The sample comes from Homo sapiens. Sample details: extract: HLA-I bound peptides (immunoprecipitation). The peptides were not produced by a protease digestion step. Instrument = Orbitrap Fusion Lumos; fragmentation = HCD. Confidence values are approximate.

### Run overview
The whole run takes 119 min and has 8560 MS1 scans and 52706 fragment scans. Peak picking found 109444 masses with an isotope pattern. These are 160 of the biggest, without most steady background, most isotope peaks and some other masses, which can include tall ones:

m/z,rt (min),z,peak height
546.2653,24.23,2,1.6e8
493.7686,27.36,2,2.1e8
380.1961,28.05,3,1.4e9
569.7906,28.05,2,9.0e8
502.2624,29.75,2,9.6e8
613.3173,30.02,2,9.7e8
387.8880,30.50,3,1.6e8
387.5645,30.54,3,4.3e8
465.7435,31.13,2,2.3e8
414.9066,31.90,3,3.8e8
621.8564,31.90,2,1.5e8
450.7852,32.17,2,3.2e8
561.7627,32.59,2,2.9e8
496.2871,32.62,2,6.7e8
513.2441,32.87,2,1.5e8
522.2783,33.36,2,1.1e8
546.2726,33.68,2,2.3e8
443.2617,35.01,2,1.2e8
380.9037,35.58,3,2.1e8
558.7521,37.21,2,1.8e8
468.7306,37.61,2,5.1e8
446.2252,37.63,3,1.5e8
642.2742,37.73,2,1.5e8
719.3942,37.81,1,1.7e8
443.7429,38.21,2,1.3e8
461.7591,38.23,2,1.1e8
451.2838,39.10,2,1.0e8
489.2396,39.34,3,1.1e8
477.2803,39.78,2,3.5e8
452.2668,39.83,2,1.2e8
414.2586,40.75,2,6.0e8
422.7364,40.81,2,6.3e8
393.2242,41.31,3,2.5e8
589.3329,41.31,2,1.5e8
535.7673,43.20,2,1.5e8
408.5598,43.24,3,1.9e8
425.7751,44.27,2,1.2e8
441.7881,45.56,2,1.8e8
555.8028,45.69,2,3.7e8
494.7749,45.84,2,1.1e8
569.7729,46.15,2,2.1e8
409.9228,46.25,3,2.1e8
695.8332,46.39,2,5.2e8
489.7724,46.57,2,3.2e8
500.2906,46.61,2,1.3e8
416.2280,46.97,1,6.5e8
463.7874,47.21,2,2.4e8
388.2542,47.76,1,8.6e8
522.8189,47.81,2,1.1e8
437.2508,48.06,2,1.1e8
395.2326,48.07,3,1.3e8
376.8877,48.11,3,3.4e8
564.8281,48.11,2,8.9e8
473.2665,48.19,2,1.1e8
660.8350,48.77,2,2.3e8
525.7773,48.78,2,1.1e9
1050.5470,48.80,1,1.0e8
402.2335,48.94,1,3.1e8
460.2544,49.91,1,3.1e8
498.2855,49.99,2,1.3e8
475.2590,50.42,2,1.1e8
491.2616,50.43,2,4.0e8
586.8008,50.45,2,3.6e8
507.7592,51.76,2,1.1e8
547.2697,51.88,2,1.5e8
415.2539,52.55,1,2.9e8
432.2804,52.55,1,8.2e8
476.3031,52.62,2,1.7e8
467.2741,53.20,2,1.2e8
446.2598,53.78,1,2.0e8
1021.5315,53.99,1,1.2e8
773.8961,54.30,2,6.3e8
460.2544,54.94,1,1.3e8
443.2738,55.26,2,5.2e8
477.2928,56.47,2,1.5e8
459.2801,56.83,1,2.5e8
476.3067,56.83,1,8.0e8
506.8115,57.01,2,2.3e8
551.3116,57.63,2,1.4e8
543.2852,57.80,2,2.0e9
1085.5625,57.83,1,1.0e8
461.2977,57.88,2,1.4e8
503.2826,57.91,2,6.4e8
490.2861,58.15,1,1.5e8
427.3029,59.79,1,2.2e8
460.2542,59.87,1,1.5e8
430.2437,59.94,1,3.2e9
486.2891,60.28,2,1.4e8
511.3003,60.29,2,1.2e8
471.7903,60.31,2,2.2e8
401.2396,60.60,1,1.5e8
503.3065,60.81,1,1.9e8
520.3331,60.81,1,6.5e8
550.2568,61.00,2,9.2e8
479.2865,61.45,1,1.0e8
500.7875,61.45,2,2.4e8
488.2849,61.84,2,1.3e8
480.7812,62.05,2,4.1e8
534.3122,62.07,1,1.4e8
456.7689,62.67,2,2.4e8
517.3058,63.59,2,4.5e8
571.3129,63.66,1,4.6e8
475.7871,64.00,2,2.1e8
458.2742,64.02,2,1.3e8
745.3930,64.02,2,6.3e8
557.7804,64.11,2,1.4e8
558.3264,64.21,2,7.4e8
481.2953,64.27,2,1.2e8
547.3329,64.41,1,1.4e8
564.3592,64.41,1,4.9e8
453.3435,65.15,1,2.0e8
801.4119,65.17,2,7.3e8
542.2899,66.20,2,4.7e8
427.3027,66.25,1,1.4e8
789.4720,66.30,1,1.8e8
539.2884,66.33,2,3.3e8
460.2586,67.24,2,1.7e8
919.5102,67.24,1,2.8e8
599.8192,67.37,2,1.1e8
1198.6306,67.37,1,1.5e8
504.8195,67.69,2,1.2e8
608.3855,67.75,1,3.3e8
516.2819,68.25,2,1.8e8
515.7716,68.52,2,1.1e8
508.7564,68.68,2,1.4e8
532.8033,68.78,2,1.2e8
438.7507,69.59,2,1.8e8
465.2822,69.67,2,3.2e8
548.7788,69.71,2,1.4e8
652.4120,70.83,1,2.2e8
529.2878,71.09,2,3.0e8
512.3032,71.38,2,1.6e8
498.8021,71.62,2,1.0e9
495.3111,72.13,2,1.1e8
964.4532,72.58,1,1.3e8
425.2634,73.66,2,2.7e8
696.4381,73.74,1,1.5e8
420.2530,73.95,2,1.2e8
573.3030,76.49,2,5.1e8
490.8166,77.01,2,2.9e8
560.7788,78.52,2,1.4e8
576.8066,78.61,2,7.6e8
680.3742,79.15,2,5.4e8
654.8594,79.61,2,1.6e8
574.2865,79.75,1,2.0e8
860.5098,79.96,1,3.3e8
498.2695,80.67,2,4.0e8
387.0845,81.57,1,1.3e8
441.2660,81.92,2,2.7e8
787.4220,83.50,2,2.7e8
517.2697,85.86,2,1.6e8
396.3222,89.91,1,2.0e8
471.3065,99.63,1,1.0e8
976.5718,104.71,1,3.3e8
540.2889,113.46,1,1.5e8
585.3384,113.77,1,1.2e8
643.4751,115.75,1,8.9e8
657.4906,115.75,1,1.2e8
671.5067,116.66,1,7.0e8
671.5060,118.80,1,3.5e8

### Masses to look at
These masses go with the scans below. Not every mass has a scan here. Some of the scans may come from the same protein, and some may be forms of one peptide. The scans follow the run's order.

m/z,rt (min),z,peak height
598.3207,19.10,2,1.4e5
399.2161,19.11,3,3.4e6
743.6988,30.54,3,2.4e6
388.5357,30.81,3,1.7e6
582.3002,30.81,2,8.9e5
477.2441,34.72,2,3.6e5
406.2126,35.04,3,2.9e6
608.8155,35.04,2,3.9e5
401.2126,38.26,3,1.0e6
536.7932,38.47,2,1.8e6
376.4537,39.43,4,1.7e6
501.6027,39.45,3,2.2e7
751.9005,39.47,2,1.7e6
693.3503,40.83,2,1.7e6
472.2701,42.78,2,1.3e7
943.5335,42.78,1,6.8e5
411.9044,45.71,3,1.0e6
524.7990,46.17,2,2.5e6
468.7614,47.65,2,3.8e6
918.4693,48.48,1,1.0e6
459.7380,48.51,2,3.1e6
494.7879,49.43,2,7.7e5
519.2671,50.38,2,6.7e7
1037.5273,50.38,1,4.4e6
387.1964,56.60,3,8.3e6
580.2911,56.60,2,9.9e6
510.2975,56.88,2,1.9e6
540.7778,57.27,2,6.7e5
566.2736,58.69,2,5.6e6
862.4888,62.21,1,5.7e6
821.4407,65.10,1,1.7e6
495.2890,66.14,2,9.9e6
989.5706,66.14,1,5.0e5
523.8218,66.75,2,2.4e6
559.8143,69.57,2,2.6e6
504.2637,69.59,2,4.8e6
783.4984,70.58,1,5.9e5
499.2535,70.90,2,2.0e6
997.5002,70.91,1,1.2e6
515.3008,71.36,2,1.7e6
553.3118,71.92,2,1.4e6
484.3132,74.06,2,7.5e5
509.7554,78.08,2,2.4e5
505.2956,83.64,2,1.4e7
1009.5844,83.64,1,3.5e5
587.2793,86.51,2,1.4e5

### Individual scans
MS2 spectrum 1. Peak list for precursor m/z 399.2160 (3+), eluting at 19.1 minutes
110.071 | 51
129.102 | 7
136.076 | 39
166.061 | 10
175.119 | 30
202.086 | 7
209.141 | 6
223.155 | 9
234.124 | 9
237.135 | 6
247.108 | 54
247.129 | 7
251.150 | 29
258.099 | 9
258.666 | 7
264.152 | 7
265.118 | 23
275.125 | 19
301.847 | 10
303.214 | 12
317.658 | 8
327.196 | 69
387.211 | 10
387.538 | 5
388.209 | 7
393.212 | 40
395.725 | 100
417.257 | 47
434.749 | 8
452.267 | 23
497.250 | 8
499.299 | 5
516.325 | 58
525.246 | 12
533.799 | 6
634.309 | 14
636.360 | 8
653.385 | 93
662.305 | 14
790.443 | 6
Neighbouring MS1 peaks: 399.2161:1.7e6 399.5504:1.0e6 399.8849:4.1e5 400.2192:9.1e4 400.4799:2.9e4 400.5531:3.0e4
Likeliest peptide: EYLHHVNKR (0.99)
From: Cullin-4B (CUL4B, Q13620)
Fragment annotation: {"110.071": "imm. H", "136.076": "imm. Y", "175.119": "y1", "209.141": "int(HV-CO)", "223.155": "int(LH-CO)", "237.135": "int(HV)", "247.129": "int(HH-CO)", "251.150": "int(LH)", "258.666": "y4 2+", "264.152": "y6 3+", "265.118": "a2", "275.125": "int(HH)", "301.847": "y7 3+", "303.214": "y2", "327.196": "y5 2+", "387.211": "y6-NH3 2+", "388.209": "int(LHH)", "393.212": "prec-H2O 3+", "395.725": "y6 2+", "417.257": "y3", "452.267": "y7 2+", "499.299": "y4-NH3", "516.325": "y4", "525.246": "b4-H2O", "533.799": "y8 2+", "636.360": "y5-NH3", "653.385": "y5", "662.305": "b5-H2O", "790.443": "y6"}

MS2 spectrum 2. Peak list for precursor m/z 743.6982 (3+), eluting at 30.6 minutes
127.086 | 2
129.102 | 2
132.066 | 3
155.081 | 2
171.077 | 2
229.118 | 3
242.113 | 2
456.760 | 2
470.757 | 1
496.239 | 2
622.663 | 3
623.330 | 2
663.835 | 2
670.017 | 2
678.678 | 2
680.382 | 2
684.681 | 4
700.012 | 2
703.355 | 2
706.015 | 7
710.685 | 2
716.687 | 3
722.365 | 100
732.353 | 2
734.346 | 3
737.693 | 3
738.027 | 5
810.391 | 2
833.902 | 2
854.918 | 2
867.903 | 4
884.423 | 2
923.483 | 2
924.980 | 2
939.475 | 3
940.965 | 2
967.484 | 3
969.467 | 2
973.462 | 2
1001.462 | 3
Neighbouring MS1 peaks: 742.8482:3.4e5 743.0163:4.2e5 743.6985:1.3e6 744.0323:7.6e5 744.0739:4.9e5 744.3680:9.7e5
Likeliest peptide: no reliable match

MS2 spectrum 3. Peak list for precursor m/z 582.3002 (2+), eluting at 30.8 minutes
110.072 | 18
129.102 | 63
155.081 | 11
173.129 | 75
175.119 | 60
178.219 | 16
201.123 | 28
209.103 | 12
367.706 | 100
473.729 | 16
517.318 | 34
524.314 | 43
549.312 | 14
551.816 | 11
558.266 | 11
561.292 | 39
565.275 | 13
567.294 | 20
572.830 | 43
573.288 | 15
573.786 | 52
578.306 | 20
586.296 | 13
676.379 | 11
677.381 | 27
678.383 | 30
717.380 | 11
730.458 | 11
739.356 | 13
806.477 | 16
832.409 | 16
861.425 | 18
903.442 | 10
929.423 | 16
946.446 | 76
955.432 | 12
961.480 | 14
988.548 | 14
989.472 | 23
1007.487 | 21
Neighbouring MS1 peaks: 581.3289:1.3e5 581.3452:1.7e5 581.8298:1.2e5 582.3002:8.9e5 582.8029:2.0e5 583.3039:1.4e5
Likeliest peptide: SINDRFQQR (0.99)
From: Vitamin K-dependent gamma-carboxylase (GGCX, P38435)
Fragment annotation: {"173.129": "a2", "175.119": "y1", "201.123": "b2", "367.706": "y5 2+", "473.729": "y7-NH3 2+", "573.288": "prec-H2O 2+", "573.786": "prec-NH3 2+", "578.306": "y4", "586.296": "b5", "717.380": "y5-NH3", "832.409": "y6-NH3", "861.425": "b7", "946.446": "y7-NH3", "961.480": "a8", "989.472": "b8"}

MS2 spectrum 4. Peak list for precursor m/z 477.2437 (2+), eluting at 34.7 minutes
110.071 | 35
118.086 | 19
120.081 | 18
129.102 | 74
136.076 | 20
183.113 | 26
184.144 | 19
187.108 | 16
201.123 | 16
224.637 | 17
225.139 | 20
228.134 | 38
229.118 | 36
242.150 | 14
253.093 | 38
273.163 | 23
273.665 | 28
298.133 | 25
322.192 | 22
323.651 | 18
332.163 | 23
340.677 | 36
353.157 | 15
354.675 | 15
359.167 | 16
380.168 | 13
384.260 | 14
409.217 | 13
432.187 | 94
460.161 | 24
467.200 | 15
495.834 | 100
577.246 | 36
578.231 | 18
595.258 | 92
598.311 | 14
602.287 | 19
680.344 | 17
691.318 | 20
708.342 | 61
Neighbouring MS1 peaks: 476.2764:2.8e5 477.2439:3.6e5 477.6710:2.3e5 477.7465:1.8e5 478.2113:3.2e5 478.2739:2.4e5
Likeliest peptide: NQHSQLQV (0.85)
From: Prickle-like protein 2 (PRICKLE2, Q7Z3G6)
Fragment annotation: {"110.071": "imm. H", "118.086": "y1", "228.134": "y2-H2O", "229.118": "y2-NH3", "298.133": "b5 2+", "353.157": "int(QHS)", "354.675": "b6 2+", "380.168": "b3", "467.200": "b4", "577.246": "b5-H2O", "578.231": "b5-NH3", "595.258": "b5", "680.344": "a6", "691.318": "b6-NH3", "708.342": "b6"}

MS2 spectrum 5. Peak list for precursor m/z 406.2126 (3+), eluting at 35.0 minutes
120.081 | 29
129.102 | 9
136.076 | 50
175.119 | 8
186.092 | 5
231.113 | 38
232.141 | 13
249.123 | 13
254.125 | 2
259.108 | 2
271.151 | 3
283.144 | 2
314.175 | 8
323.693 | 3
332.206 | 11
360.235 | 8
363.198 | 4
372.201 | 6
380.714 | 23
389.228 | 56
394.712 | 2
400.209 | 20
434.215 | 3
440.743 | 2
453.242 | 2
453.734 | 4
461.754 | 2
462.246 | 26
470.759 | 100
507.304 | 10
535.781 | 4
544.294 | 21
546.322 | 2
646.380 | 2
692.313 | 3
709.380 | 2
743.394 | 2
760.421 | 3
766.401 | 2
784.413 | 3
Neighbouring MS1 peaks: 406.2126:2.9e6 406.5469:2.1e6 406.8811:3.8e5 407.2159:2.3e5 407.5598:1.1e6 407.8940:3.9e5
Likeliest peptide: EFYNRFKGR (0.99)
From: Argininosuccinate synthase (ASS1, P00966)
Fragment annotation: {"120.081": "imm. F", "136.076": "imm. Y", "175.119": "y1", "232.141": "y2", "249.123": "a2", "259.108": "b2-H2O", "271.151": "int(NR)", "314.175": "y7 3+", "323.693": "y5-NH3 2+", "332.206": "y5 2+", "360.235": "y3", "363.198": "y8 3+", "380.714": "y6-NH3 2+", "389.228": "y6 2+", "400.209": "prec-H2O 3+", "434.215": "int(YNR)", "462.246": "y7-NH3 2+", "470.759": "y7 2+", "507.304": "y4", "535.781": "y8-NH3 2+", "544.294": "y8 2+", "646.380": "y5-NH3", "692.313": "b5-H2O", "760.421": "y6-NH3"}

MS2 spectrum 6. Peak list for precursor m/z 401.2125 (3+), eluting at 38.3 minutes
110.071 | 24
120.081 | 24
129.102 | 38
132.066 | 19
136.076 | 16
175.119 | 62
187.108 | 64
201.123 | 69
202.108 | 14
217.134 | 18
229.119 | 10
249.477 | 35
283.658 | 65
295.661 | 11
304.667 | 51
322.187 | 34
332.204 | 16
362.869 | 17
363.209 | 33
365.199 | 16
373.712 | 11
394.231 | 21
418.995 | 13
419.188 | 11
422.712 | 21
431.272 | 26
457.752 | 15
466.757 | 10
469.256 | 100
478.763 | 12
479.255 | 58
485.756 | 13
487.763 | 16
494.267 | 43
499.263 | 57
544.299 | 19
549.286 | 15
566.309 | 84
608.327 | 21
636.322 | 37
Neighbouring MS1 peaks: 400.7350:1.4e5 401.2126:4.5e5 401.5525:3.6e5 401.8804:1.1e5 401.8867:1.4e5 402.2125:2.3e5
Likeliest peptide: DVQRHPFFR (0.99)
From: Ribosomal protein S6 kinase beta-2 (RPS6KB2, Q9UBS0)
Fragment annotation: {"110.071": "imm. H", "120.081": "imm. F", "175.119": "y1", "187.108": "a2", "283.658": "y4 2+", "322.187": "y2", "362.869": "y8 3+", "469.256": "y3", "485.756": "y7-NH3 2+", "494.267": "y7 2+", "499.263": "b4", "549.286": "y4-NH3", "566.309": "y4", "608.327": "a5", "636.322": "b5"}

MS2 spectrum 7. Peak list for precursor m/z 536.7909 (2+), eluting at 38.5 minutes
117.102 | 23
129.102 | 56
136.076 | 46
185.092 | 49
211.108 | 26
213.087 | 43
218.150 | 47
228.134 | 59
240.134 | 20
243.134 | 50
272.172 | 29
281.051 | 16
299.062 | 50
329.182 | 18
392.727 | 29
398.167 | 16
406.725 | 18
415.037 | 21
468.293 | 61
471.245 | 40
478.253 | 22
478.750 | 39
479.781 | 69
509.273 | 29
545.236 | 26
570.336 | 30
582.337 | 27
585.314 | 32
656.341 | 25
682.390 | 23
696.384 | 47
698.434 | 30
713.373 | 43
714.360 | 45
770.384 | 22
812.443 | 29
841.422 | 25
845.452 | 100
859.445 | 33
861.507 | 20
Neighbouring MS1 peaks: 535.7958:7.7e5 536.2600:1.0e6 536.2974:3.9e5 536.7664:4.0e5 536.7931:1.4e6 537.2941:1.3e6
Likeliest peptide: VQYKGHVEI (0.99)
From: Activator of 90 kDa heat shock protein ATPase homolog 1 (AHSA1, O95433)
Fragment annotation: {"136.076": "imm. Y", "211.108": "b2-NH3", "228.134": "b2", "240.134": "y4-H2O 2+", "243.134": "y2-H2O", "406.725": "b7 2+", "471.245": "b8 2+", "478.253": "y8-H2O 2+", "478.750": "y8-NH3 2+", "682.390": "y6", "713.373": "b6", "812.443": "b7", "845.452": "y7"}
Likely co-fragmented peptide: DPYNNPVPR/2 at m/z 536.27, with b2 213.087, y2 272.172, y4 468.293, y5 582.337, y6 696.384, y7 859.445

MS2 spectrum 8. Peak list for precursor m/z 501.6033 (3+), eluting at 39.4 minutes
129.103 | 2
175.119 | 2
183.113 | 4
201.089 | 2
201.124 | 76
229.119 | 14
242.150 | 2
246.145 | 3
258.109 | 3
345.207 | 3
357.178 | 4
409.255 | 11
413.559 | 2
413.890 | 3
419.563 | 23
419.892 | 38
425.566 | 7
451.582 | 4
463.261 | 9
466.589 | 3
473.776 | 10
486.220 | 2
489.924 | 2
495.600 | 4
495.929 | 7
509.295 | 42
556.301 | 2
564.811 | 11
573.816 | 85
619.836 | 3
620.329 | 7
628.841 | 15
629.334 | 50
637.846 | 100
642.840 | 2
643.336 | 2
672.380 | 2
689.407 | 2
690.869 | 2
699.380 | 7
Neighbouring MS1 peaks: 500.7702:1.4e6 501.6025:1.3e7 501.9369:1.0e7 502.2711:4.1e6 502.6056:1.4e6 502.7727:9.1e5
Likeliest peptide: DLQEAEKTIGRSR (0.99)
From: Protein phosphatase 1 regulatory subunit 12A (PPP1R12A, O14974)
Fragment annotation: {"175.119": "y1", "201.089": "int(EA)", "201.124": "a2", "229.119": "b2", "242.150": "int(LQ)", "258.109": "int(QE)", "345.207": "y6 2+", "357.178": "b3", "409.255": "y7 2+", "425.566": "y11 3+", "463.261": "y12 3+", "473.776": "y8 2+", "486.220": "b4", "495.600": "prec-H2O 3+", "495.929": "prec-NH3 3+", "509.295": "y9 2+", "564.811": "y10-H2O 2+", "573.816": "y10 2+", "628.841": "y11-H2O 2+", "629.334": "y11-NH3 2+", "637.846": "y11 2+", "672.380": "y6-NH3", "689.407": "y6"}

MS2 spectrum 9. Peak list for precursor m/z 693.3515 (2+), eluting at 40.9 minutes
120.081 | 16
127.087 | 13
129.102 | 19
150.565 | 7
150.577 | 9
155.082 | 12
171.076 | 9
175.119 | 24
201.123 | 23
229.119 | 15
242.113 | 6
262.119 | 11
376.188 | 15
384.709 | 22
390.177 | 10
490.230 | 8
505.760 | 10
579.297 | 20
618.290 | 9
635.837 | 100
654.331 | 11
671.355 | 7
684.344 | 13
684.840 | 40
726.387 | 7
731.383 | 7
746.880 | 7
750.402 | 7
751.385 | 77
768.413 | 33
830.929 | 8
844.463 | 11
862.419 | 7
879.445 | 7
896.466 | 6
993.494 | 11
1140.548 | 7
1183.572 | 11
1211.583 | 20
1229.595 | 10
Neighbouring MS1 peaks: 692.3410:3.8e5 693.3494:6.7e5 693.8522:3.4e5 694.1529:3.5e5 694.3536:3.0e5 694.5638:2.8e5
Likeliest peptide: DIFNQPPNRER (0.99)
From: Katanin-interacting protein (KATNIP, O60303)
Fragment annotation: {"120.081": "imm. F", "175.119": "y1", "201.123": "a2", "229.119": "b2", "262.119": "int(FN)", "376.188": "b3", "384.709": "y6 2+", "390.177": "int(FNQ)", "490.230": "b4", "505.760": "y8 2+", "579.297": "y9 2+", "618.290": "b5", "635.837": "y10 2+", "654.331": "y5-NH3", "671.355": "y5", "684.344": "prec-H2O 2+", "684.840": "prec-NH3 2+", "750.402": "y6-H2O", "751.385": "y6-NH3", "768.413": "y6", "879.445": "y7-NH3", "896.466": "y7", "993.494": "y8-NH3", "1140.548": "y9-NH3", "1211.583": "b10"}

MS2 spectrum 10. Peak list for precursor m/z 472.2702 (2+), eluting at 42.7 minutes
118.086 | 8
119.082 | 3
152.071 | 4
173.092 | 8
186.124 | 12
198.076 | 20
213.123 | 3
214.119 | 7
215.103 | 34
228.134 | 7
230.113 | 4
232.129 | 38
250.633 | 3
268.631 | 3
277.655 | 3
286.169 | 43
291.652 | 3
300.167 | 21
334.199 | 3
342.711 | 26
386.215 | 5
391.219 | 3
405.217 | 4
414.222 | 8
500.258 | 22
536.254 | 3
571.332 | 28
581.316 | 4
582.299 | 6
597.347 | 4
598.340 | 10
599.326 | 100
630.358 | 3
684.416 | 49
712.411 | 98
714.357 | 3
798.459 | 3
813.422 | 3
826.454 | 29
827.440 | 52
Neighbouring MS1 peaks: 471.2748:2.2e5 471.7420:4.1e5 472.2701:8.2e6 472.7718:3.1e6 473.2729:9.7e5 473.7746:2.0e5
Likeliest peptide: TQRNVINV (0.99)
From: Apoptosis-stimulating of p53 protein 1 (PPP1R13B, Q96KQ4)
Fragment annotation: {"118.086": "y1", "214.119": "y2-H2O", "215.103": "y2-NH3", "228.134": "int(IN)", "230.113": "b2", "232.129": "y2", "250.633": "b4 2+", "291.652": "b5-NH3 2+", "300.167": "b5 2+", "386.215": "b3", "405.217": "b7-NH3 2+", "500.258": "b4", "571.332": "a5", "581.316": "b5-H2O", "582.299": "b5-NH3", "599.326": "b5", "684.416": "a6", "712.411": "b6", "798.459": "a7", "826.454": "b7"}

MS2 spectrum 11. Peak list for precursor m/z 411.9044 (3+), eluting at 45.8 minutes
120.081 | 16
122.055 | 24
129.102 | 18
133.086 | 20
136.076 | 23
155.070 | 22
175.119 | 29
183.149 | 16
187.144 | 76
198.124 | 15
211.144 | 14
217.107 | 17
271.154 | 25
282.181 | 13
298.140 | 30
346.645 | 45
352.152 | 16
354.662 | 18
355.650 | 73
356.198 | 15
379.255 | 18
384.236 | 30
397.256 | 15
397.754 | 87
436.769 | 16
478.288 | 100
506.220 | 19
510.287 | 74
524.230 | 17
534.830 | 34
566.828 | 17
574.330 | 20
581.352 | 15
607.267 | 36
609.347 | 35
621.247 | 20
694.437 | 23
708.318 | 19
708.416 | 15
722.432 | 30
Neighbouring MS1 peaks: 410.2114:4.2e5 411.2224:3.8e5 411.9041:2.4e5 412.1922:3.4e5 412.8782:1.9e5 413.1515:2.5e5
Likeliest peptide: TIM(+15.99)DRSIILR (0.99)
From: Ubiquitin conjugation factor E4 B (UBE4B, O95155)
Fragment annotation: {"175.119": "y1", "187.144": "a2", "379.255": "y6 2+", "436.769": "y7 2+", "478.288": "y8-CH4SO 2+", "510.287": "y8 2+", "534.830": "y9-CH4SO 2+", "566.828": "y9 2+"}

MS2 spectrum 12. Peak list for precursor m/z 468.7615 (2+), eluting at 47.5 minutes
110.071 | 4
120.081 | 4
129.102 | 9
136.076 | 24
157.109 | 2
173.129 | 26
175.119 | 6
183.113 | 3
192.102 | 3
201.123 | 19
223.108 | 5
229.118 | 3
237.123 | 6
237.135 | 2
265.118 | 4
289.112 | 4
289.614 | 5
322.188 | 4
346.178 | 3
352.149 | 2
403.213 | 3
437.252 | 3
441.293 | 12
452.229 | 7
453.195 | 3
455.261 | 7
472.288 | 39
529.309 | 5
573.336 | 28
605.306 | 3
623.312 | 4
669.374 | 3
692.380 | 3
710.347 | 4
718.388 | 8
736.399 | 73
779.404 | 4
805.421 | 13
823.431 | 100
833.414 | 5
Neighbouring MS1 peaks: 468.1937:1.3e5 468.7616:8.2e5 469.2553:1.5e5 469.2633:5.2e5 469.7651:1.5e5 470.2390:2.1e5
Likeliest peptide: ISYTPRSI (0.99)
From: C-C motif chemokine 23 (CCL23, P55773)
Fragment annotation: {"136.076": "imm. Y", "173.129": "a2", "183.113": "b2-H2O", "201.123": "b2", "237.123": "int(YT-CO)", "265.118": "int(YT)", "346.178": "b3-H2O", "352.149": "int(SYT)", "403.213": "b7 2+", "455.261": "y4-NH3", "472.288": "y4", "573.336": "y5", "718.388": "b6", "736.399": "y6", "805.421": "b7", "823.431": "y7"}

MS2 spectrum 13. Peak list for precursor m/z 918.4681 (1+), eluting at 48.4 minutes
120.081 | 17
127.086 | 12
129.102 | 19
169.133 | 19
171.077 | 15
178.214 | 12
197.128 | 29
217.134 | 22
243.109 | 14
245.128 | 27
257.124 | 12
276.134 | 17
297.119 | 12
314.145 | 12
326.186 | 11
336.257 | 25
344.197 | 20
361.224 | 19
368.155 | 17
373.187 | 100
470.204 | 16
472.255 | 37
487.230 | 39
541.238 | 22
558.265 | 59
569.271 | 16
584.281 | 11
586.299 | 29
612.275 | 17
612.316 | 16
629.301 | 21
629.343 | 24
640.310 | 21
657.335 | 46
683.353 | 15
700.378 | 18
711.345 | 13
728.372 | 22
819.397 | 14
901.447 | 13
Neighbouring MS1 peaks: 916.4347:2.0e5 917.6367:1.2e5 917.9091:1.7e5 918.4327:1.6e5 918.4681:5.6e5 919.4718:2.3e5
Likeliest peptide: VPFQNAATA (0.99)
From: HUWE1-associated protein modifying stress responses 1 (HAPSTR1, Q14CZ0)
Fragment annotation: {"120.081": "imm. F", "169.133": "a2", "197.128": "b2", "257.124": "int(NAA)", "314.145": "int(QNA)", "344.197": "b3", "373.187": "int(PFQ)", "472.255": "b4", "487.230": "int(PFQN)", "558.265": "int(PFQNA)", "569.271": "b5-NH3", "586.299": "b5", "629.301": "int(PFQNAA)", "629.343": "a6", "640.310": "b6-NH3", "657.335": "b6", "700.378": "a7", "711.345": "b7-NH3", "728.372": "b7", "819.397": "y8", "901.447": "prec-NH3"}

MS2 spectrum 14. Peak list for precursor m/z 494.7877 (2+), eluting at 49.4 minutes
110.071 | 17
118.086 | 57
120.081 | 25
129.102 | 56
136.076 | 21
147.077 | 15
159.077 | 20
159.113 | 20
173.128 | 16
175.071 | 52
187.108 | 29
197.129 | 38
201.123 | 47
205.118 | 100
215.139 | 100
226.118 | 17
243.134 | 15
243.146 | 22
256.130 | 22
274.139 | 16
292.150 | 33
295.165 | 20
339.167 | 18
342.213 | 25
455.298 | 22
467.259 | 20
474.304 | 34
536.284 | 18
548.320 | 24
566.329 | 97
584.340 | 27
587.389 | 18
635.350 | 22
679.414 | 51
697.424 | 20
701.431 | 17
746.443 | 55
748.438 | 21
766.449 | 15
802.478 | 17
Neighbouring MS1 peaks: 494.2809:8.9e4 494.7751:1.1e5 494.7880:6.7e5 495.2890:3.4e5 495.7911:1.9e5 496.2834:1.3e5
Likeliest peptide: EINKVISSV (0.99)
From: Ubiquitin carboxyl-terminal hydrolase 9Y (USP9Y, O00507)
Fragment annotation: {"118.086": "y1", "147.077": "int(SS-CO)", "173.128": "int(IS-CO)", "175.071": "int(SS)", "187.108": "y2-H2O", "201.123": "int(IS)", "205.118": "y2", "215.139": "a2", "243.134": "b2", "243.146": "int(NK)", "274.139": "y3-H2O", "292.150": "y3", "339.167": "b3-H2O", "342.213": "int(NKV)", "455.298": "int(INKV)", "467.259": "b4-H2O", "566.329": "b5-H2O", "584.340": "b5", "679.414": "b6-H2O", "697.424": "b6", "746.443": "y7", "766.449": "b7-H2O"}

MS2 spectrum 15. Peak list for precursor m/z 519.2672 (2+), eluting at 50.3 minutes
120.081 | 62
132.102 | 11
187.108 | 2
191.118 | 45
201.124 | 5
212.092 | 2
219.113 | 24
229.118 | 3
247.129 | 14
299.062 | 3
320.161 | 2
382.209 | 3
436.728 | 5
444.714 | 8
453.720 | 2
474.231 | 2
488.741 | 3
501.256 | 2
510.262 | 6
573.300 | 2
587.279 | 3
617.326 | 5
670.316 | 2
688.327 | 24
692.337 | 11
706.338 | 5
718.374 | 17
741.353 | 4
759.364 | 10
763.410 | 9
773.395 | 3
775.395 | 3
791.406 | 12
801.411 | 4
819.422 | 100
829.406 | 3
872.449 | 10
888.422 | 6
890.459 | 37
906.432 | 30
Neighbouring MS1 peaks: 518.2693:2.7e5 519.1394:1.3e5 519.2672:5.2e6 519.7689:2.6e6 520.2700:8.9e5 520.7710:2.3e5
Likeliest peptide: FATTRDVDL (0.99)
From: Reelin (RELN, P78509)
Fragment annotation: {"120.081": "imm. F", "132.102": "y1", "191.118": "a2", "219.113": "b2", "229.118": "y2-H2O", "247.129": "y2", "320.161": "b3", "436.728": "y8-H2O 2+", "444.714": "b8-H2O 2+", "453.720": "b8 2+", "474.231": "int(TTRD)", "510.262": "prec-H2O 2+", "617.326": "y5", "692.337": "b6", "718.374": "y6", "763.410": "a7", "773.395": "b7-H2O", "791.406": "b7", "801.411": "y7-H2O", "819.422": "y7", "872.449": "y8-H2O", "888.422": "b8-H2O", "890.459": "y8", "906.432": "b8"}

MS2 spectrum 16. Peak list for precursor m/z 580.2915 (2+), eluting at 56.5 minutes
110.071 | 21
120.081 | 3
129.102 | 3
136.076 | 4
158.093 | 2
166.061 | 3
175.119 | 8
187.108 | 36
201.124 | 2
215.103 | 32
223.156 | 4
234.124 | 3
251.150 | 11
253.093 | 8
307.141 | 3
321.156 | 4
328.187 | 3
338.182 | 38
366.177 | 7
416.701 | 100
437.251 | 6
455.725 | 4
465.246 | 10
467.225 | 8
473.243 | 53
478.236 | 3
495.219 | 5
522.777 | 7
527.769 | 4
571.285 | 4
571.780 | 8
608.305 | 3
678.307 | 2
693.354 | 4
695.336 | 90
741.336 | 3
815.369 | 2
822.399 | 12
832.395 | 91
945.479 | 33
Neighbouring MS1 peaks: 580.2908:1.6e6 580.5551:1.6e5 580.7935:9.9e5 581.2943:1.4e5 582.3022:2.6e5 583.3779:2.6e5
Likeliest peptide: DVLHDIEYR (0.99)
From: START domain-containing protein 10 (STARD10, Q9Y365)
Fragment annotation: {"110.071": "imm. H", "136.076": "imm. Y", "158.093": "y1-NH3", "175.119": "y1", "187.108": "a2", "215.103": "b2", "223.156": "int(LH-CO)", "251.150": "int(LH)", "253.093": "int(HD)", "321.156": "y2-NH3", "328.187": "b3", "338.182": "y2", "366.177": "int(LHD)", "416.701": "y6 2+", "437.251": "a4", "465.246": "b4", "467.225": "y3", "473.243": "y7 2+", "495.219": "int(HDIE)", "522.777": "y8 2+", "571.285": "prec-H2O 2+", "571.780": "prec-NH3 2+", "678.307": "y5-NH3", "693.354": "b6", "695.336": "y5", "815.369": "y6-NH3", "822.399": "b7", "832.395": "y6", "945.479": "y7"}

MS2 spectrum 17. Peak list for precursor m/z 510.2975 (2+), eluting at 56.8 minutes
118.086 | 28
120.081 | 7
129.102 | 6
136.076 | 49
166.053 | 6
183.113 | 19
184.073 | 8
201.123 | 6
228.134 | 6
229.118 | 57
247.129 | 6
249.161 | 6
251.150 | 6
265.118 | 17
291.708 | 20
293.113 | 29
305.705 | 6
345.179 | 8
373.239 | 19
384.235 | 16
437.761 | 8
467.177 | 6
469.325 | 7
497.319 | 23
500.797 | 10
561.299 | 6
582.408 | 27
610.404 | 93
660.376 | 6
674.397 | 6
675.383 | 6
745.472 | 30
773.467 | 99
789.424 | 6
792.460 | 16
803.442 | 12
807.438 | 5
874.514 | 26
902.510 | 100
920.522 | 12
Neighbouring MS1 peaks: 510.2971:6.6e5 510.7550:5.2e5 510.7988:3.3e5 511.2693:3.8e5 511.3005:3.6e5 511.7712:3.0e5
Likeliest peptide: VQRIIYEV (0.99)
From: Apoptosis-stimulating of p53 protein 1 (PPP1R13B, Q96KQ4) (or a close relative)
Fragment annotation: {"118.086": "y1", "136.076": "imm. Y", "228.134": "b2", "229.118": "y2-H2O", "247.129": "y2", "249.161": "b4 2+", "265.118": "int(YE-CO)", "293.113": "int(YE)", "305.705": "b5 2+", "384.235": "b3", "469.325": "a4", "497.319": "b4", "582.408": "a5", "610.404": "b5", "745.472": "a6", "773.467": "b6", "792.460": "y6", "874.514": "a7", "902.510": "b7", "920.522": "y7"}

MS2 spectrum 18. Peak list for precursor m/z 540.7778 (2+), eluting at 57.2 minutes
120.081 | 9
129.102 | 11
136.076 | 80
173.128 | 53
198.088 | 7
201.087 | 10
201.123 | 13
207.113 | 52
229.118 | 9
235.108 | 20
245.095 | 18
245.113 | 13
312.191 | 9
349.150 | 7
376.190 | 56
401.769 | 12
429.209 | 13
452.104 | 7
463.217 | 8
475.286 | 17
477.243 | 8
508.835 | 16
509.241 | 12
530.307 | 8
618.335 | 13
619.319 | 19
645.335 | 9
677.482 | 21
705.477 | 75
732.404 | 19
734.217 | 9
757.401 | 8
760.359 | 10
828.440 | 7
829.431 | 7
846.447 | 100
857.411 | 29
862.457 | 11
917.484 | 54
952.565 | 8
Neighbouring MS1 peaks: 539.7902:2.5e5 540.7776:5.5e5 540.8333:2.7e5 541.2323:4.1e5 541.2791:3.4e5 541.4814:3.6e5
Likeliest peptide: YANLRPFEA (0.99)
From: Vitamin K-dependent gamma-carboxylase (GGCX, P38435)
Fragment annotation: {"120.081": "imm. F", "136.076": "imm. Y", "201.087": "y2-H2O", "207.113": "a2", "235.108": "b2", "349.150": "b3", "463.217": "y4", "618.335": "b5", "619.319": "y5", "732.404": "y6", "828.440": "y7-H2O", "846.447": "y7", "862.457": "b7", "917.484": "y8"}

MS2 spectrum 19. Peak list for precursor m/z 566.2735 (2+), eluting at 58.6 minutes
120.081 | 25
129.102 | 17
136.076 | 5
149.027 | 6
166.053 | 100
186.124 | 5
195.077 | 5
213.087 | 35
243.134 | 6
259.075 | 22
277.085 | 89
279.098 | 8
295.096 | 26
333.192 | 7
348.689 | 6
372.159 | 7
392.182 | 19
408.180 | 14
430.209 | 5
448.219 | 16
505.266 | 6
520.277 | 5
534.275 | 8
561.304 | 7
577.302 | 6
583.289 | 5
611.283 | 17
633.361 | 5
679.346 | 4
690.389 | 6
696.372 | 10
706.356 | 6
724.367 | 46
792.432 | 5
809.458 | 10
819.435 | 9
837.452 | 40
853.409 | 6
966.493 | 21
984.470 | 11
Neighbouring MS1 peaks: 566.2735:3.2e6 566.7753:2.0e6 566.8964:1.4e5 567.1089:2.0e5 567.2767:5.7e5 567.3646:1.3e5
Likeliest peptide: FGKDYLLEM(+15.99) (0.99)
From: ABC-type organic anion transporter ABCA8 (ABCA8, O94911) (or a close relative)
Fragment annotation: {"120.081": "imm. F", "136.076": "imm. Y", "166.053": "y1", "186.124": "int(GK)", "243.134": "int(LE)", "277.085": "y2-H2O", "279.098": "int(DY)", "295.096": "y2", "333.192": "b3", "392.182": "int(DYL)", "408.180": "y3", "430.209": "b4-H2O", "448.219": "b4", "505.266": "int(DYLL)", "520.277": "int(KDYL)", "534.275": "prec-CH4SO 2+", "583.289": "a5", "611.283": "b5", "696.372": "a6", "706.356": "b6-H2O", "724.367": "b6", "809.458": "a7", "819.435": "b7-H2O", "837.452": "b7", "966.493": "b8", "984.470": "y8"}

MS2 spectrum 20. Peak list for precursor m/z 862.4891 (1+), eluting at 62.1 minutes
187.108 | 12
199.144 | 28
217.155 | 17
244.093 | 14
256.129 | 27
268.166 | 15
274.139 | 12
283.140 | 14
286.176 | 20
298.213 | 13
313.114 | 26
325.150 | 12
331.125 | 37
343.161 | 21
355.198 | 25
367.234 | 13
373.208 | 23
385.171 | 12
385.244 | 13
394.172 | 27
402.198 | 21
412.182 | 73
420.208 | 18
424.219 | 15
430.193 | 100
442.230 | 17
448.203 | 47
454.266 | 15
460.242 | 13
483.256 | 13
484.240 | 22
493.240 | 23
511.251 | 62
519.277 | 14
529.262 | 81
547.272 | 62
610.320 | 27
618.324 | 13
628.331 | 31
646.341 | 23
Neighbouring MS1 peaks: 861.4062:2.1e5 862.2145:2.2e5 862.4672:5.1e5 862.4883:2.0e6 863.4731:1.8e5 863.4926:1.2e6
Likeliest peptide: SSVSVVSVV (0.70) / SSVSVSVVV (0.15)
Two adjacent residues could be the other way round.
From: Zinc finger MYM-type protein 1 (ZMYM1, Q5SVZ6), if the peptide is right
Fragment annotation, assuming the first: {"199.144": "y2-H2O", "217.155": "y2", "274.139": "b3", "286.176": "y3-H2O", "343.161": "b4-H2O", "385.244": "y4-H2O", "442.230": "b5-H2O", "460.242": "b5", "628.331": "b7-H2O", "646.341": "b7"}

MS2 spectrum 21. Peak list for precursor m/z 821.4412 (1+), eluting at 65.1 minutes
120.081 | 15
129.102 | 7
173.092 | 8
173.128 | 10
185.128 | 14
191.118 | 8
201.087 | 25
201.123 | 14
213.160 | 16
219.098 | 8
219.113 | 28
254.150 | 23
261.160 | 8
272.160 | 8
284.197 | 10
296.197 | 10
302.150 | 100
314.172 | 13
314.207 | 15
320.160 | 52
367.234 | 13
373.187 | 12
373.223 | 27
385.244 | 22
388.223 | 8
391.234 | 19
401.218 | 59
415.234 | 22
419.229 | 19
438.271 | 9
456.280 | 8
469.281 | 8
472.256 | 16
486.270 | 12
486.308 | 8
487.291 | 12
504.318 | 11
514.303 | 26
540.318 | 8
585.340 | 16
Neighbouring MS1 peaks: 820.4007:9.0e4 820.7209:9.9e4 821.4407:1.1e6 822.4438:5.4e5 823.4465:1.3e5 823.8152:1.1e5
Likeliest peptide: FATVLAEA (0.98)
From: S-adenosyl-L-methionine-dependent tRNA 4-demethylwyosine synthase TYW1B (TYW1B, Q6NUM6) (or a close relative)
Fragment annotation: {"120.081": "imm. F", "191.118": "a2", "201.087": "y2-H2O", "219.098": "y2", "219.113": "b2", "254.150": "int(ATV-H2O)", "272.160": "int(ATV)", "284.197": "int(VLA)", "296.197": "int(TVL-H2O)", "314.172": "int(LAE)", "314.207": "int(TVL)", "320.160": "b3", "385.244": "int(ATVL)", "391.234": "a4", "401.218": "b4-H2O", "419.229": "b4", "514.303": "b5-H2O", "585.340": "b6-H2O"}

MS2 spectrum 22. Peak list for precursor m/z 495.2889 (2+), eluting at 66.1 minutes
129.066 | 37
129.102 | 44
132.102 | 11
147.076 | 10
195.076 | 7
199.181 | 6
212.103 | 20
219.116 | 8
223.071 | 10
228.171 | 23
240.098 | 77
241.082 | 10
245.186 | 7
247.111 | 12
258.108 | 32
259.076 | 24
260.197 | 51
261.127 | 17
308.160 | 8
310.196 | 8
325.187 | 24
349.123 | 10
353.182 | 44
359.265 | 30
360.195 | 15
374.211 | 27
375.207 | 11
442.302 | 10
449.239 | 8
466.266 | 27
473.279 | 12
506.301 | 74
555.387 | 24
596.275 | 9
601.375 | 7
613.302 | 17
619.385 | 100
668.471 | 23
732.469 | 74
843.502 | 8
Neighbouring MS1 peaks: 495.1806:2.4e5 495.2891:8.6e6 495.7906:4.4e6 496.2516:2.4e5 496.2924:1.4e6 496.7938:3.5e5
Likeliest peptide: EQILM(+15.99)VKI (0.99)
From: Nuclear receptor-interacting protein 1 (NRIP1, P48552)
Fragment annotation: {"132.102": "y1", "219.116": "int(M(+15.99)V-CO)", "228.171": "int(VK)", "240.098": "b2-H2O", "241.082": "b2-NH3", "247.111": "int(M(+15.99)V)", "258.108": "b2", "260.197": "y2", "261.127": "int(LM(+15.99))", "310.196": "y5 2+", "353.182": "b3-H2O", "359.265": "y3", "360.195": "int(LM(+15.99)V)", "374.211": "int(ILM(+15.99))", "375.207": "int(M(+15.99)VK)", "442.302": "y4-CH4SO", "466.266": "b4-H2O", "473.279": "int(ILM(+15.99)V)", "506.301": "y4", "555.387": "y5-CH4SO", "613.302": "b5-H2O", "619.385": "y5", "668.471": "y6-CH4SO", "732.469": "y6", "843.502": "y7-NH3"}

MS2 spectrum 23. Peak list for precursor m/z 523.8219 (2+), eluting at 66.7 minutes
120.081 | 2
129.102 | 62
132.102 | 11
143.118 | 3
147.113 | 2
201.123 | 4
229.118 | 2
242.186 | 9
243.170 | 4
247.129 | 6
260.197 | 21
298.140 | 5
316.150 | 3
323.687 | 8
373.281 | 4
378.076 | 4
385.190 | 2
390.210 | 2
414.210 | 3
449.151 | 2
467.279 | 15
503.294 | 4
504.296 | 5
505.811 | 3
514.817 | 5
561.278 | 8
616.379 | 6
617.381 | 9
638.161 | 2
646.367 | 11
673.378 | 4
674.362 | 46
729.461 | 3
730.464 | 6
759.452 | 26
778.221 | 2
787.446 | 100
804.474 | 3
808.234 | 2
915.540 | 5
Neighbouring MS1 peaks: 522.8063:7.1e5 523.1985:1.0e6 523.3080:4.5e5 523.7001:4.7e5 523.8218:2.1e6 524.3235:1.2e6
Likeliest peptide: AARDFILKL (0.85) / FREQLIKL (0.10)
The fragments do not clearly separate these candidates.
From: Guanine nucleotide-binding protein subunit alpha-14 (GNA14, O95837)
Fragment annotation, assuming the first: {"120.081": "imm. F", "132.102": "y1", "242.186": "y2-H2O", "243.170": "y2-NH3", "260.197": "y2", "373.281": "y3", "414.210": "b4", "514.817": "prec-H2O 2+", "561.278": "b5", "646.367": "a6", "674.362": "b6", "759.452": "a7", "787.446": "b7", "915.540": "b8"}

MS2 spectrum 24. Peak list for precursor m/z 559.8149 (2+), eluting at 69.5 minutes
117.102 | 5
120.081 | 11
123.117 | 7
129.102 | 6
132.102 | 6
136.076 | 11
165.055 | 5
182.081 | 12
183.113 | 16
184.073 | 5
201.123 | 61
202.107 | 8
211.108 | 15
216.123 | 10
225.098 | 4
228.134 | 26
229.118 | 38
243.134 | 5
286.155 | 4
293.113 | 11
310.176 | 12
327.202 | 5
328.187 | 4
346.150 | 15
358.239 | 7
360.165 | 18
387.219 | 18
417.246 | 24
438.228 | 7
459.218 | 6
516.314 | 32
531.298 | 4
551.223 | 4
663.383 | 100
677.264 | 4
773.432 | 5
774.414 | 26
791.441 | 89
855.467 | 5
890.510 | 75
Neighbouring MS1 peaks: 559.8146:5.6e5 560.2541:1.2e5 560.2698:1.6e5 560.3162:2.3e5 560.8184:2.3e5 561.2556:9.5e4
Likeliest peptide: EVVQFVREL (0.99)
From: S-adenosyl-L-methionine-dependent tRNA 4-demethylwyosine synthase TYW1B (TYW1B, Q6NUM6)
Fragment annotation: {"120.081": "imm. F", "132.102": "y1", "201.123": "a2", "211.108": "b2-H2O", "228.134": "int(VQ)", "229.118": "b2", "243.134": "y2-H2O", "310.176": "b3-H2O", "327.202": "int(VVQ)", "328.187": "b3", "387.219": "y6-H2O 2+", "417.246": "y3", "516.314": "y4", "663.383": "y5", "773.432": "y6-H2O", "774.414": "y6-NH3", "791.441": "y6", "890.510": "y7"}

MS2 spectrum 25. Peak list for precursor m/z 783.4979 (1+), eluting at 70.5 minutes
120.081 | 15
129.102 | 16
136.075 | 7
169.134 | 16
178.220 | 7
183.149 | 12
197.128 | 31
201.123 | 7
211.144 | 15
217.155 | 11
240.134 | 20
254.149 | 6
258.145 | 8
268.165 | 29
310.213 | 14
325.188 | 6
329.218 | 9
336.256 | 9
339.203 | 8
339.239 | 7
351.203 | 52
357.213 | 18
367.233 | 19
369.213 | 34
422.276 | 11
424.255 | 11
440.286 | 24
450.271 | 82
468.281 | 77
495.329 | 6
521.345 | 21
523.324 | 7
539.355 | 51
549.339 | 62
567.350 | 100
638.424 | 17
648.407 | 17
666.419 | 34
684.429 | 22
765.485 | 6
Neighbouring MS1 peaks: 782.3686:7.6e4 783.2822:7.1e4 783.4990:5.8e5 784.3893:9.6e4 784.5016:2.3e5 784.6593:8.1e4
Likeliest peptide: VPLGTVVV (0.95)
From: Diacylglycerol kinase zeta (DGKZ, Q13574)
Fragment annotation: {"169.134": "a2", "183.149": "int(PL-CO)", "197.128": "b2", "201.123": "int(TV)", "211.144": "int(PL)", "217.155": "y2", "240.134": "int(GTV-H2O)", "258.145": "int(GTV)", "268.165": "int(PLG)", "310.213": "b3", "339.239": "a4", "357.213": "int(GTVV)", "367.233": "b4", "369.213": "int(PLGT)", "440.286": "a5", "450.271": "b5-H2O", "468.281": "b5", "539.355": "a6", "549.339": "b6-H2O", "567.350": "b6", "638.424": "a7", "648.407": "b7-H2O", "666.419": "b7", "684.429": "y7", "765.485": "prec-H2O"}

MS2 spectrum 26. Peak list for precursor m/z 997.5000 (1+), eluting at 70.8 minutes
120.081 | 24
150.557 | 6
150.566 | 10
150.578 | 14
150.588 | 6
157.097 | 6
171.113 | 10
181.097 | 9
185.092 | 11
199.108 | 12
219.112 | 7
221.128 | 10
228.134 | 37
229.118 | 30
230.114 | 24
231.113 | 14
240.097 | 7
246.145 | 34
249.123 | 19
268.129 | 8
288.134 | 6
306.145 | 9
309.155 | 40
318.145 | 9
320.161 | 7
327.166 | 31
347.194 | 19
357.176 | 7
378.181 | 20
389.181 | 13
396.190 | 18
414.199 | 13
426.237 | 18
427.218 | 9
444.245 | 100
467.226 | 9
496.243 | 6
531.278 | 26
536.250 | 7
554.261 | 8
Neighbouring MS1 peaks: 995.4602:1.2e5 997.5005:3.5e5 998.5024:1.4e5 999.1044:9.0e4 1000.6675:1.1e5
Likeliest peptide: FTFASPTQV (0.99)
From: ATP synthase F(1) complex subunit delta, mitochondrial (ATP5F1D, P30049)
Fragment annotation: {"120.081": "imm. F", "157.097": "int(SP-CO)", "171.113": "int(PT-CO)", "181.097": "int(PT-H2O)", "185.092": "int(SP)", "199.108": "int(PT)", "219.112": "int(FA)", "221.128": "a2", "228.134": "y2-H2O", "230.114": "int(TQ)", "246.145": "y2", "249.123": "b2", "288.134": "int(FAS-H2O)", "306.145": "int(FAS)", "309.155": "int(PTQ-H2O)", "320.161": "int(TFA)", "327.166": "int(PTQ)", "347.194": "y3", "357.176": "int(ASPT)", "396.190": "b3", "414.199": "int(SPTQ)", "426.237": "y4-H2O", "427.218": "y4-NH3", "444.245": "y4", "467.226": "b4", "531.278": "y5", "536.250": "b5-H2O", "554.261": "b5"}

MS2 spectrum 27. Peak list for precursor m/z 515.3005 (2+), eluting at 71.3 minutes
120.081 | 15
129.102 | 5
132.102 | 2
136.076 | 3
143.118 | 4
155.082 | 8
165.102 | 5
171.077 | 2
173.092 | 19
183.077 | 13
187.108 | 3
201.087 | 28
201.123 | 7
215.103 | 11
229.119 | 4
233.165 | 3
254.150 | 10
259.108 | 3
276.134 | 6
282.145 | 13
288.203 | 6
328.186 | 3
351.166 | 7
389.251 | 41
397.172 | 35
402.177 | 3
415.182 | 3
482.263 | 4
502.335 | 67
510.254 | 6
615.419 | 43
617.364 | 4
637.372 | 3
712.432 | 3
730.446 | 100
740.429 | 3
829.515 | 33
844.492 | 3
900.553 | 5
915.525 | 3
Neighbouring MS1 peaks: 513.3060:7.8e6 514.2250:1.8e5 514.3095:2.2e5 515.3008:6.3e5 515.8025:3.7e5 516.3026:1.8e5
Likeliest peptide: EAVDLITRL (0.99)
From: Large ribosomal subunit protein bL27m (MRPL27, Q9P0M9)
Fragment annotation: {"132.102": "y1", "173.092": "a2", "183.077": "b2-H2O", "187.108": "int(VD-CO)", "201.087": "b2", "201.123": "int(DL-CO)", "215.103": "int(VD)", "229.119": "int(DL)", "282.145": "b3-H2O", "288.203": "y2", "328.186": "int(VDL)", "389.251": "y3", "397.172": "b4-H2O", "415.182": "b4", "502.335": "y4", "510.254": "b5-H2O", "615.419": "y5", "712.432": "y6-H2O", "730.446": "y6", "829.515": "y7", "900.553": "y8"}

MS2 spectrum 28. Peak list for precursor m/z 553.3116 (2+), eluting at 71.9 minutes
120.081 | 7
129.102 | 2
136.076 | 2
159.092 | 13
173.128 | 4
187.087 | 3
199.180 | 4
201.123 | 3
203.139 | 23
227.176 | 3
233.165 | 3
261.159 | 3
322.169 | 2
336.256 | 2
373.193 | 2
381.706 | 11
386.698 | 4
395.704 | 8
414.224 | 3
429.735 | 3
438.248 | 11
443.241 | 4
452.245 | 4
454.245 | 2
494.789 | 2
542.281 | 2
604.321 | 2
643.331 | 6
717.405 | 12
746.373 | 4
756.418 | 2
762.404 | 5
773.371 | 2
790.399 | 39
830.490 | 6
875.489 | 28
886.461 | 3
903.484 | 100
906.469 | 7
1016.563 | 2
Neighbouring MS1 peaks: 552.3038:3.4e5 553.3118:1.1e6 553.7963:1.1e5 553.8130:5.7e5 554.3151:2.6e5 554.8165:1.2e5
Likeliest peptide: WARQTFLLA (0.99)
From: Reelin (RELN, P78509)
Fragment annotation: {"120.081": "imm. F", "159.092": "imm. W", "199.180": "int(LL-CO)", "203.139": "y2", "227.176": "int(LL)", "233.165": "int(FL-CO)", "261.159": "int(FL)", "322.169": "b5 2+", "386.698": "b6-H2O 2+", "395.704": "b6 2+", "414.224": "b3", "443.241": "b7-H2O 2+", "452.245": "b7 2+", "542.281": "b4", "643.331": "b5", "762.404": "a6", "773.371": "b6-NH3", "790.399": "b6", "830.490": "y7-H2O", "875.489": "a7", "886.461": "b7-NH3", "903.484": "b7", "1016.563": "b8"}

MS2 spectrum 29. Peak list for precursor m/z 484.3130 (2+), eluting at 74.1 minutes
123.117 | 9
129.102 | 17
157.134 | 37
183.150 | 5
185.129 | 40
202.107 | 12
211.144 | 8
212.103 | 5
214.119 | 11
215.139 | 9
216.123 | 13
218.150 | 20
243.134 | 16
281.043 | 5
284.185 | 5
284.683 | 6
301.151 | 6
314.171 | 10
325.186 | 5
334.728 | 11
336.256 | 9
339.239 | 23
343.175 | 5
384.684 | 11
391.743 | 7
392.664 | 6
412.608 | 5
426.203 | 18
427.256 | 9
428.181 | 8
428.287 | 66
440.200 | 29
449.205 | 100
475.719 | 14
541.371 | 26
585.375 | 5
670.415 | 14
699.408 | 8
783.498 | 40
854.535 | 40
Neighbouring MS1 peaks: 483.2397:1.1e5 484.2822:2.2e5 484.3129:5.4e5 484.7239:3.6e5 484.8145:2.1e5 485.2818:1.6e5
Likeliest peptide: IALEIPLKA (0.99)
From: Reelin (RELN, P78509)
Fragment annotation: {"157.134": "a2", "183.150": "int(IP-CO)", "185.129": "b2", "211.144": "int(IP)", "215.139": "int(LE-CO)", "218.150": "y2", "243.134": "int(LE)", "314.171": "int(ALE)", "339.239": "int(PLK)", "427.256": "b4", "428.287": "y4", "541.371": "y5", "670.415": "y6", "783.498": "y7", "854.535": "y8"}

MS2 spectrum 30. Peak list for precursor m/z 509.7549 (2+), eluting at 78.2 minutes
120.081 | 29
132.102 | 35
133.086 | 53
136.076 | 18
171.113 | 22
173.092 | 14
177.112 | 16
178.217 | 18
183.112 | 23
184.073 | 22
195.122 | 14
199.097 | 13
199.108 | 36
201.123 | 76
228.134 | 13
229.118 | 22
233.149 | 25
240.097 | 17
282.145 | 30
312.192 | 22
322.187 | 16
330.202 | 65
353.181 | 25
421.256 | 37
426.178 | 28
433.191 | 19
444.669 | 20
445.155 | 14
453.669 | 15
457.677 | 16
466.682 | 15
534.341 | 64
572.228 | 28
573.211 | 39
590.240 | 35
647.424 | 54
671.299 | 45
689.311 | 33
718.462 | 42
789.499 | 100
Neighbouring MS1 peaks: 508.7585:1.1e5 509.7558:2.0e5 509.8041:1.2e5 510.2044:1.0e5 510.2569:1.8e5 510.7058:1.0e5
Likeliest peptide: QQWM(+15.99)VPTI (0.95)
From: Diacylglycerol O-acyltransferase 1 (DGAT1, O75907)
Fragment annotation: {"132.102": "y1", "233.149": "y2", "240.097": "b2-NH3", "312.192": "y3-H2O", "330.202": "y3", "426.178": "b3-NH3", "433.191": "int(WM(+15.99)V)", "572.228": "b4-H2O", "573.211": "b4-NH3", "590.240": "b4", "671.299": "b5-H2O", "689.311": "b5"}

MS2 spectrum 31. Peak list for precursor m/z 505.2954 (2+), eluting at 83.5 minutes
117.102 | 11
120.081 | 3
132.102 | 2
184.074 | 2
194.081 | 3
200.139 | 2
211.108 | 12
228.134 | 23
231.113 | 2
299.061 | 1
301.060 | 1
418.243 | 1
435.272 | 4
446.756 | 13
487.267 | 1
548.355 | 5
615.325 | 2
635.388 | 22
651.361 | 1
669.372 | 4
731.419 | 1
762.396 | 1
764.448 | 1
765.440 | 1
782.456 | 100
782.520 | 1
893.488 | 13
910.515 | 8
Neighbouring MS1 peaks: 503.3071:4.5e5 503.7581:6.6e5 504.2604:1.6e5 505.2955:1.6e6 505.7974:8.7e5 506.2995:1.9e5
Likeliest peptide: VQFSLRFI (0.99)
From: Reelin (RELN, P78509)
Fragment annotation: {"120.081": "imm. F", "132.102": "y1", "200.139": "a2", "211.108": "b2-NH3", "228.134": "b2", "418.243": "y3-NH3", "435.272": "y3", "446.756": "y7-H2O 2+", "548.355": "y4", "635.388": "y5", "731.419": "b6", "764.448": "y6-H2O", "782.456": "y6", "893.488": "y7-NH3", "910.515": "y7"}

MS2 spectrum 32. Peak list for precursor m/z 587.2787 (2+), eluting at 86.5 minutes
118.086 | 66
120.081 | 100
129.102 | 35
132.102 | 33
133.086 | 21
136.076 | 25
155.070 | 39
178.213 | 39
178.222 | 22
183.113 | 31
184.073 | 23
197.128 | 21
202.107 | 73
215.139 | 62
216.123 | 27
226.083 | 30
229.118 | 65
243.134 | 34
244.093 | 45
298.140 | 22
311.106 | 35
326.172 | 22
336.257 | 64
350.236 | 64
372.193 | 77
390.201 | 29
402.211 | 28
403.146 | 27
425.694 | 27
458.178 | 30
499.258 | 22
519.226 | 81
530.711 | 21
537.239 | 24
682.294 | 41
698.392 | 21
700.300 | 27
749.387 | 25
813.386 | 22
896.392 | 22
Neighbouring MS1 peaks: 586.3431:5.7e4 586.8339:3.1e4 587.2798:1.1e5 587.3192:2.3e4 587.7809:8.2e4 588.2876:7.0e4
Likeliest peptide: ELFM(+15.99)YLNEV (0.99)
From: Argininosuccinate synthase (ASS1, P00966)
Fragment annotation: {"118.086": "y1", "120.081": "imm. F", "136.076": "imm. Y", "215.139": "a2", "226.083": "int(NE-H2O)", "229.118": "y2-H2O", "243.134": "b2", "244.093": "int(NE)", "311.106": "int(M(+15.99)Y)", "372.193": "b3-H2O", "390.201": "b3", "458.178": "int(FM(+15.99)Y)", "519.226": "b4-H2O", "537.239": "b4", "682.294": "b5-H2O", "700.300": "b5", "749.387": "b6-CH4SO", "813.386": "b6"}

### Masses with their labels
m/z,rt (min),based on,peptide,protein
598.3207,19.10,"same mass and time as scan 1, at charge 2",EYLHHVNKR,CUL4B
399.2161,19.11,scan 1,EYLHHVNKR,CUL4B
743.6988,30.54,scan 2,unassigned,-
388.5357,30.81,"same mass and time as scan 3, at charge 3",SINDRFQQR,GGCX
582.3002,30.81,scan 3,SINDRFQQR,GGCX
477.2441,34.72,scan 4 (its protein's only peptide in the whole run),NQHSQLQV,PRICKLE2 (rests on one peptide)
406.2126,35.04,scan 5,EFYNRFKGR,ASS1
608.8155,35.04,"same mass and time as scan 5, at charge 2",EFYNRFKGR,ASS1
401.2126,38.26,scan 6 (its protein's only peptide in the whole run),DVQRHPFFR,RPS6KB2 (rests on one peptide)
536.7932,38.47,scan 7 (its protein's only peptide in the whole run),VQYKGHVEI,AHSA1 (rests on one peptide)
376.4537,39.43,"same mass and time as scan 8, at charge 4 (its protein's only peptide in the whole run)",DLQEAEKTIGRSR,PPP1R12A (rests on one peptide)
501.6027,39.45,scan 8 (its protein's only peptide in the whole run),DLQEAEKTIGRSR,PPP1R12A (rests on one peptide)
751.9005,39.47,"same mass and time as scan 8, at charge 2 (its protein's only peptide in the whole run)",DLQEAEKTIGRSR,PPP1R12A (rests on one peptide)
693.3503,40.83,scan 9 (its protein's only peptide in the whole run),DIFNQPPNRER,KATNIP (rests on one peptide)
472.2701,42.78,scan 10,TQRNVINV,PPP1R13B
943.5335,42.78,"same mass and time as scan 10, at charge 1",TQRNVINV,PPP1R13B
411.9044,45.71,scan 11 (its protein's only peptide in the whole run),TIM(+15.99)DRSIILR,UBE4B (rests on one peptide)
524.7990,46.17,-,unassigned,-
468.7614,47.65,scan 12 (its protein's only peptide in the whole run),ISYTPRSI,CCL23 (rests on one peptide)
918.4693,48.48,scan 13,VPFQNAATA,HAPSTR1
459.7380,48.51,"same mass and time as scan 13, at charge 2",VPFQNAATA,HAPSTR1
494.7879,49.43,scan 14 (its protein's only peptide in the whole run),EINKVISSV,USP9Y (rests on one peptide)
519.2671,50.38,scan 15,FATTRDVDL,RELN
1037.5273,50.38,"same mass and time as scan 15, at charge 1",FATTRDVDL,RELN
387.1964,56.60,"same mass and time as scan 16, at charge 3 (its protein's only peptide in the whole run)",DVLHDIEYR,STARD10 (rests on one peptide)
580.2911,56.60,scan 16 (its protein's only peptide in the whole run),DVLHDIEYR,STARD10 (rests on one peptide)
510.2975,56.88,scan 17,VQRIIYEV,PPP1R13B (or a close relative)
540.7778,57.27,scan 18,YANLRPFEA,GGCX
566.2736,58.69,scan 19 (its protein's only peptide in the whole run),FGKDYLLEM(+15.99),ABCA8 (or a close relative) (rests on one peptide)
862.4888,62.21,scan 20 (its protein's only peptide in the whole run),SSVSVVSVV (uncertain),"ZMYM1, if the peptide is right (rests on one peptide)"
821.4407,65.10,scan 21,FATVLAEA,TYW1B (or a close relative)
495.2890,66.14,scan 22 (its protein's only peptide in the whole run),EQILM(+15.99)VKI,NRIP1 (rests on one peptide)
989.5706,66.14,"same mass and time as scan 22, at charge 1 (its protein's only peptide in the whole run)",EQILM(+15.99)VKI,NRIP1 (rests on one peptide)
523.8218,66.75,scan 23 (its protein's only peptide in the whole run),AARDFILKL,GNA14 (rests on one peptide)
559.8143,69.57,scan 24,EVVQFVREL,TYW1B
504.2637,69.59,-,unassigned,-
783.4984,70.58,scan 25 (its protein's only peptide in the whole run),VPLGTVVV,DGKZ (rests on one peptide)
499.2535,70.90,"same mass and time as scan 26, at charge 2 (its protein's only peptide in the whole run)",FTFASPTQV,ATP5F1D (rests on one peptide)
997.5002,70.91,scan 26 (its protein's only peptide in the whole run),FTFASPTQV,ATP5F1D (rests on one peptide)
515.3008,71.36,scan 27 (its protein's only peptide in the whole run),EAVDLITRL,MRPL27 (rests on one peptide)
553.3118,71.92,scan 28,WARQTFLLA,RELN
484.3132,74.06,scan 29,IALEIPLKA,RELN
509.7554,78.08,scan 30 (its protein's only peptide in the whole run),QQWM(+15.99)VPTI,DGAT1 (rests on one peptide)
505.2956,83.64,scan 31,VQFSLRFI,RELN
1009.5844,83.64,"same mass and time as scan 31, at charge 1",VQFSLRFI,RELN
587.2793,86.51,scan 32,ELFM(+15.99)YLNEV,ASS1

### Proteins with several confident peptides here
- Scans 3 and 18: 2 peptides of Vitamin K-dependent gamma-carboxylase (GGCX, P38435). These scans cover residues 472-480 and 722-730 of its 758 residues.
- Scans 5 and 32: 2 peptides of Argininosuccinate synthase (ASS1, P00966). These scans cover residues 149-157 and 249-257 of its 412 residues.
- Scans 10 and 17: 2 peptides of Apoptosis-stimulating of p53 protein 1 (PPP1R13B, Q96KQ4). These scans cover residues 102-109 and 904-911 of its 1090 residues. 1 of the peptides could also come from a close relative.
- Scans 15, 28, 29 and 31: 4 peptides of Reelin (RELN, P78509). These scans cover residues 6-14, 403-411, 1862-1869 and 2276-2284 of its 3460 residues.
- Scans 21 and 24: 2 peptides of S-adenosyl-L-methionine-dependent tRNA 4-demethylwyosine synthase TYW1B (TYW1B, Q6NUM6). These scans cover residues 47-54 and 562-570 of its 668 residues. 1 of the peptides could also come from a close relative.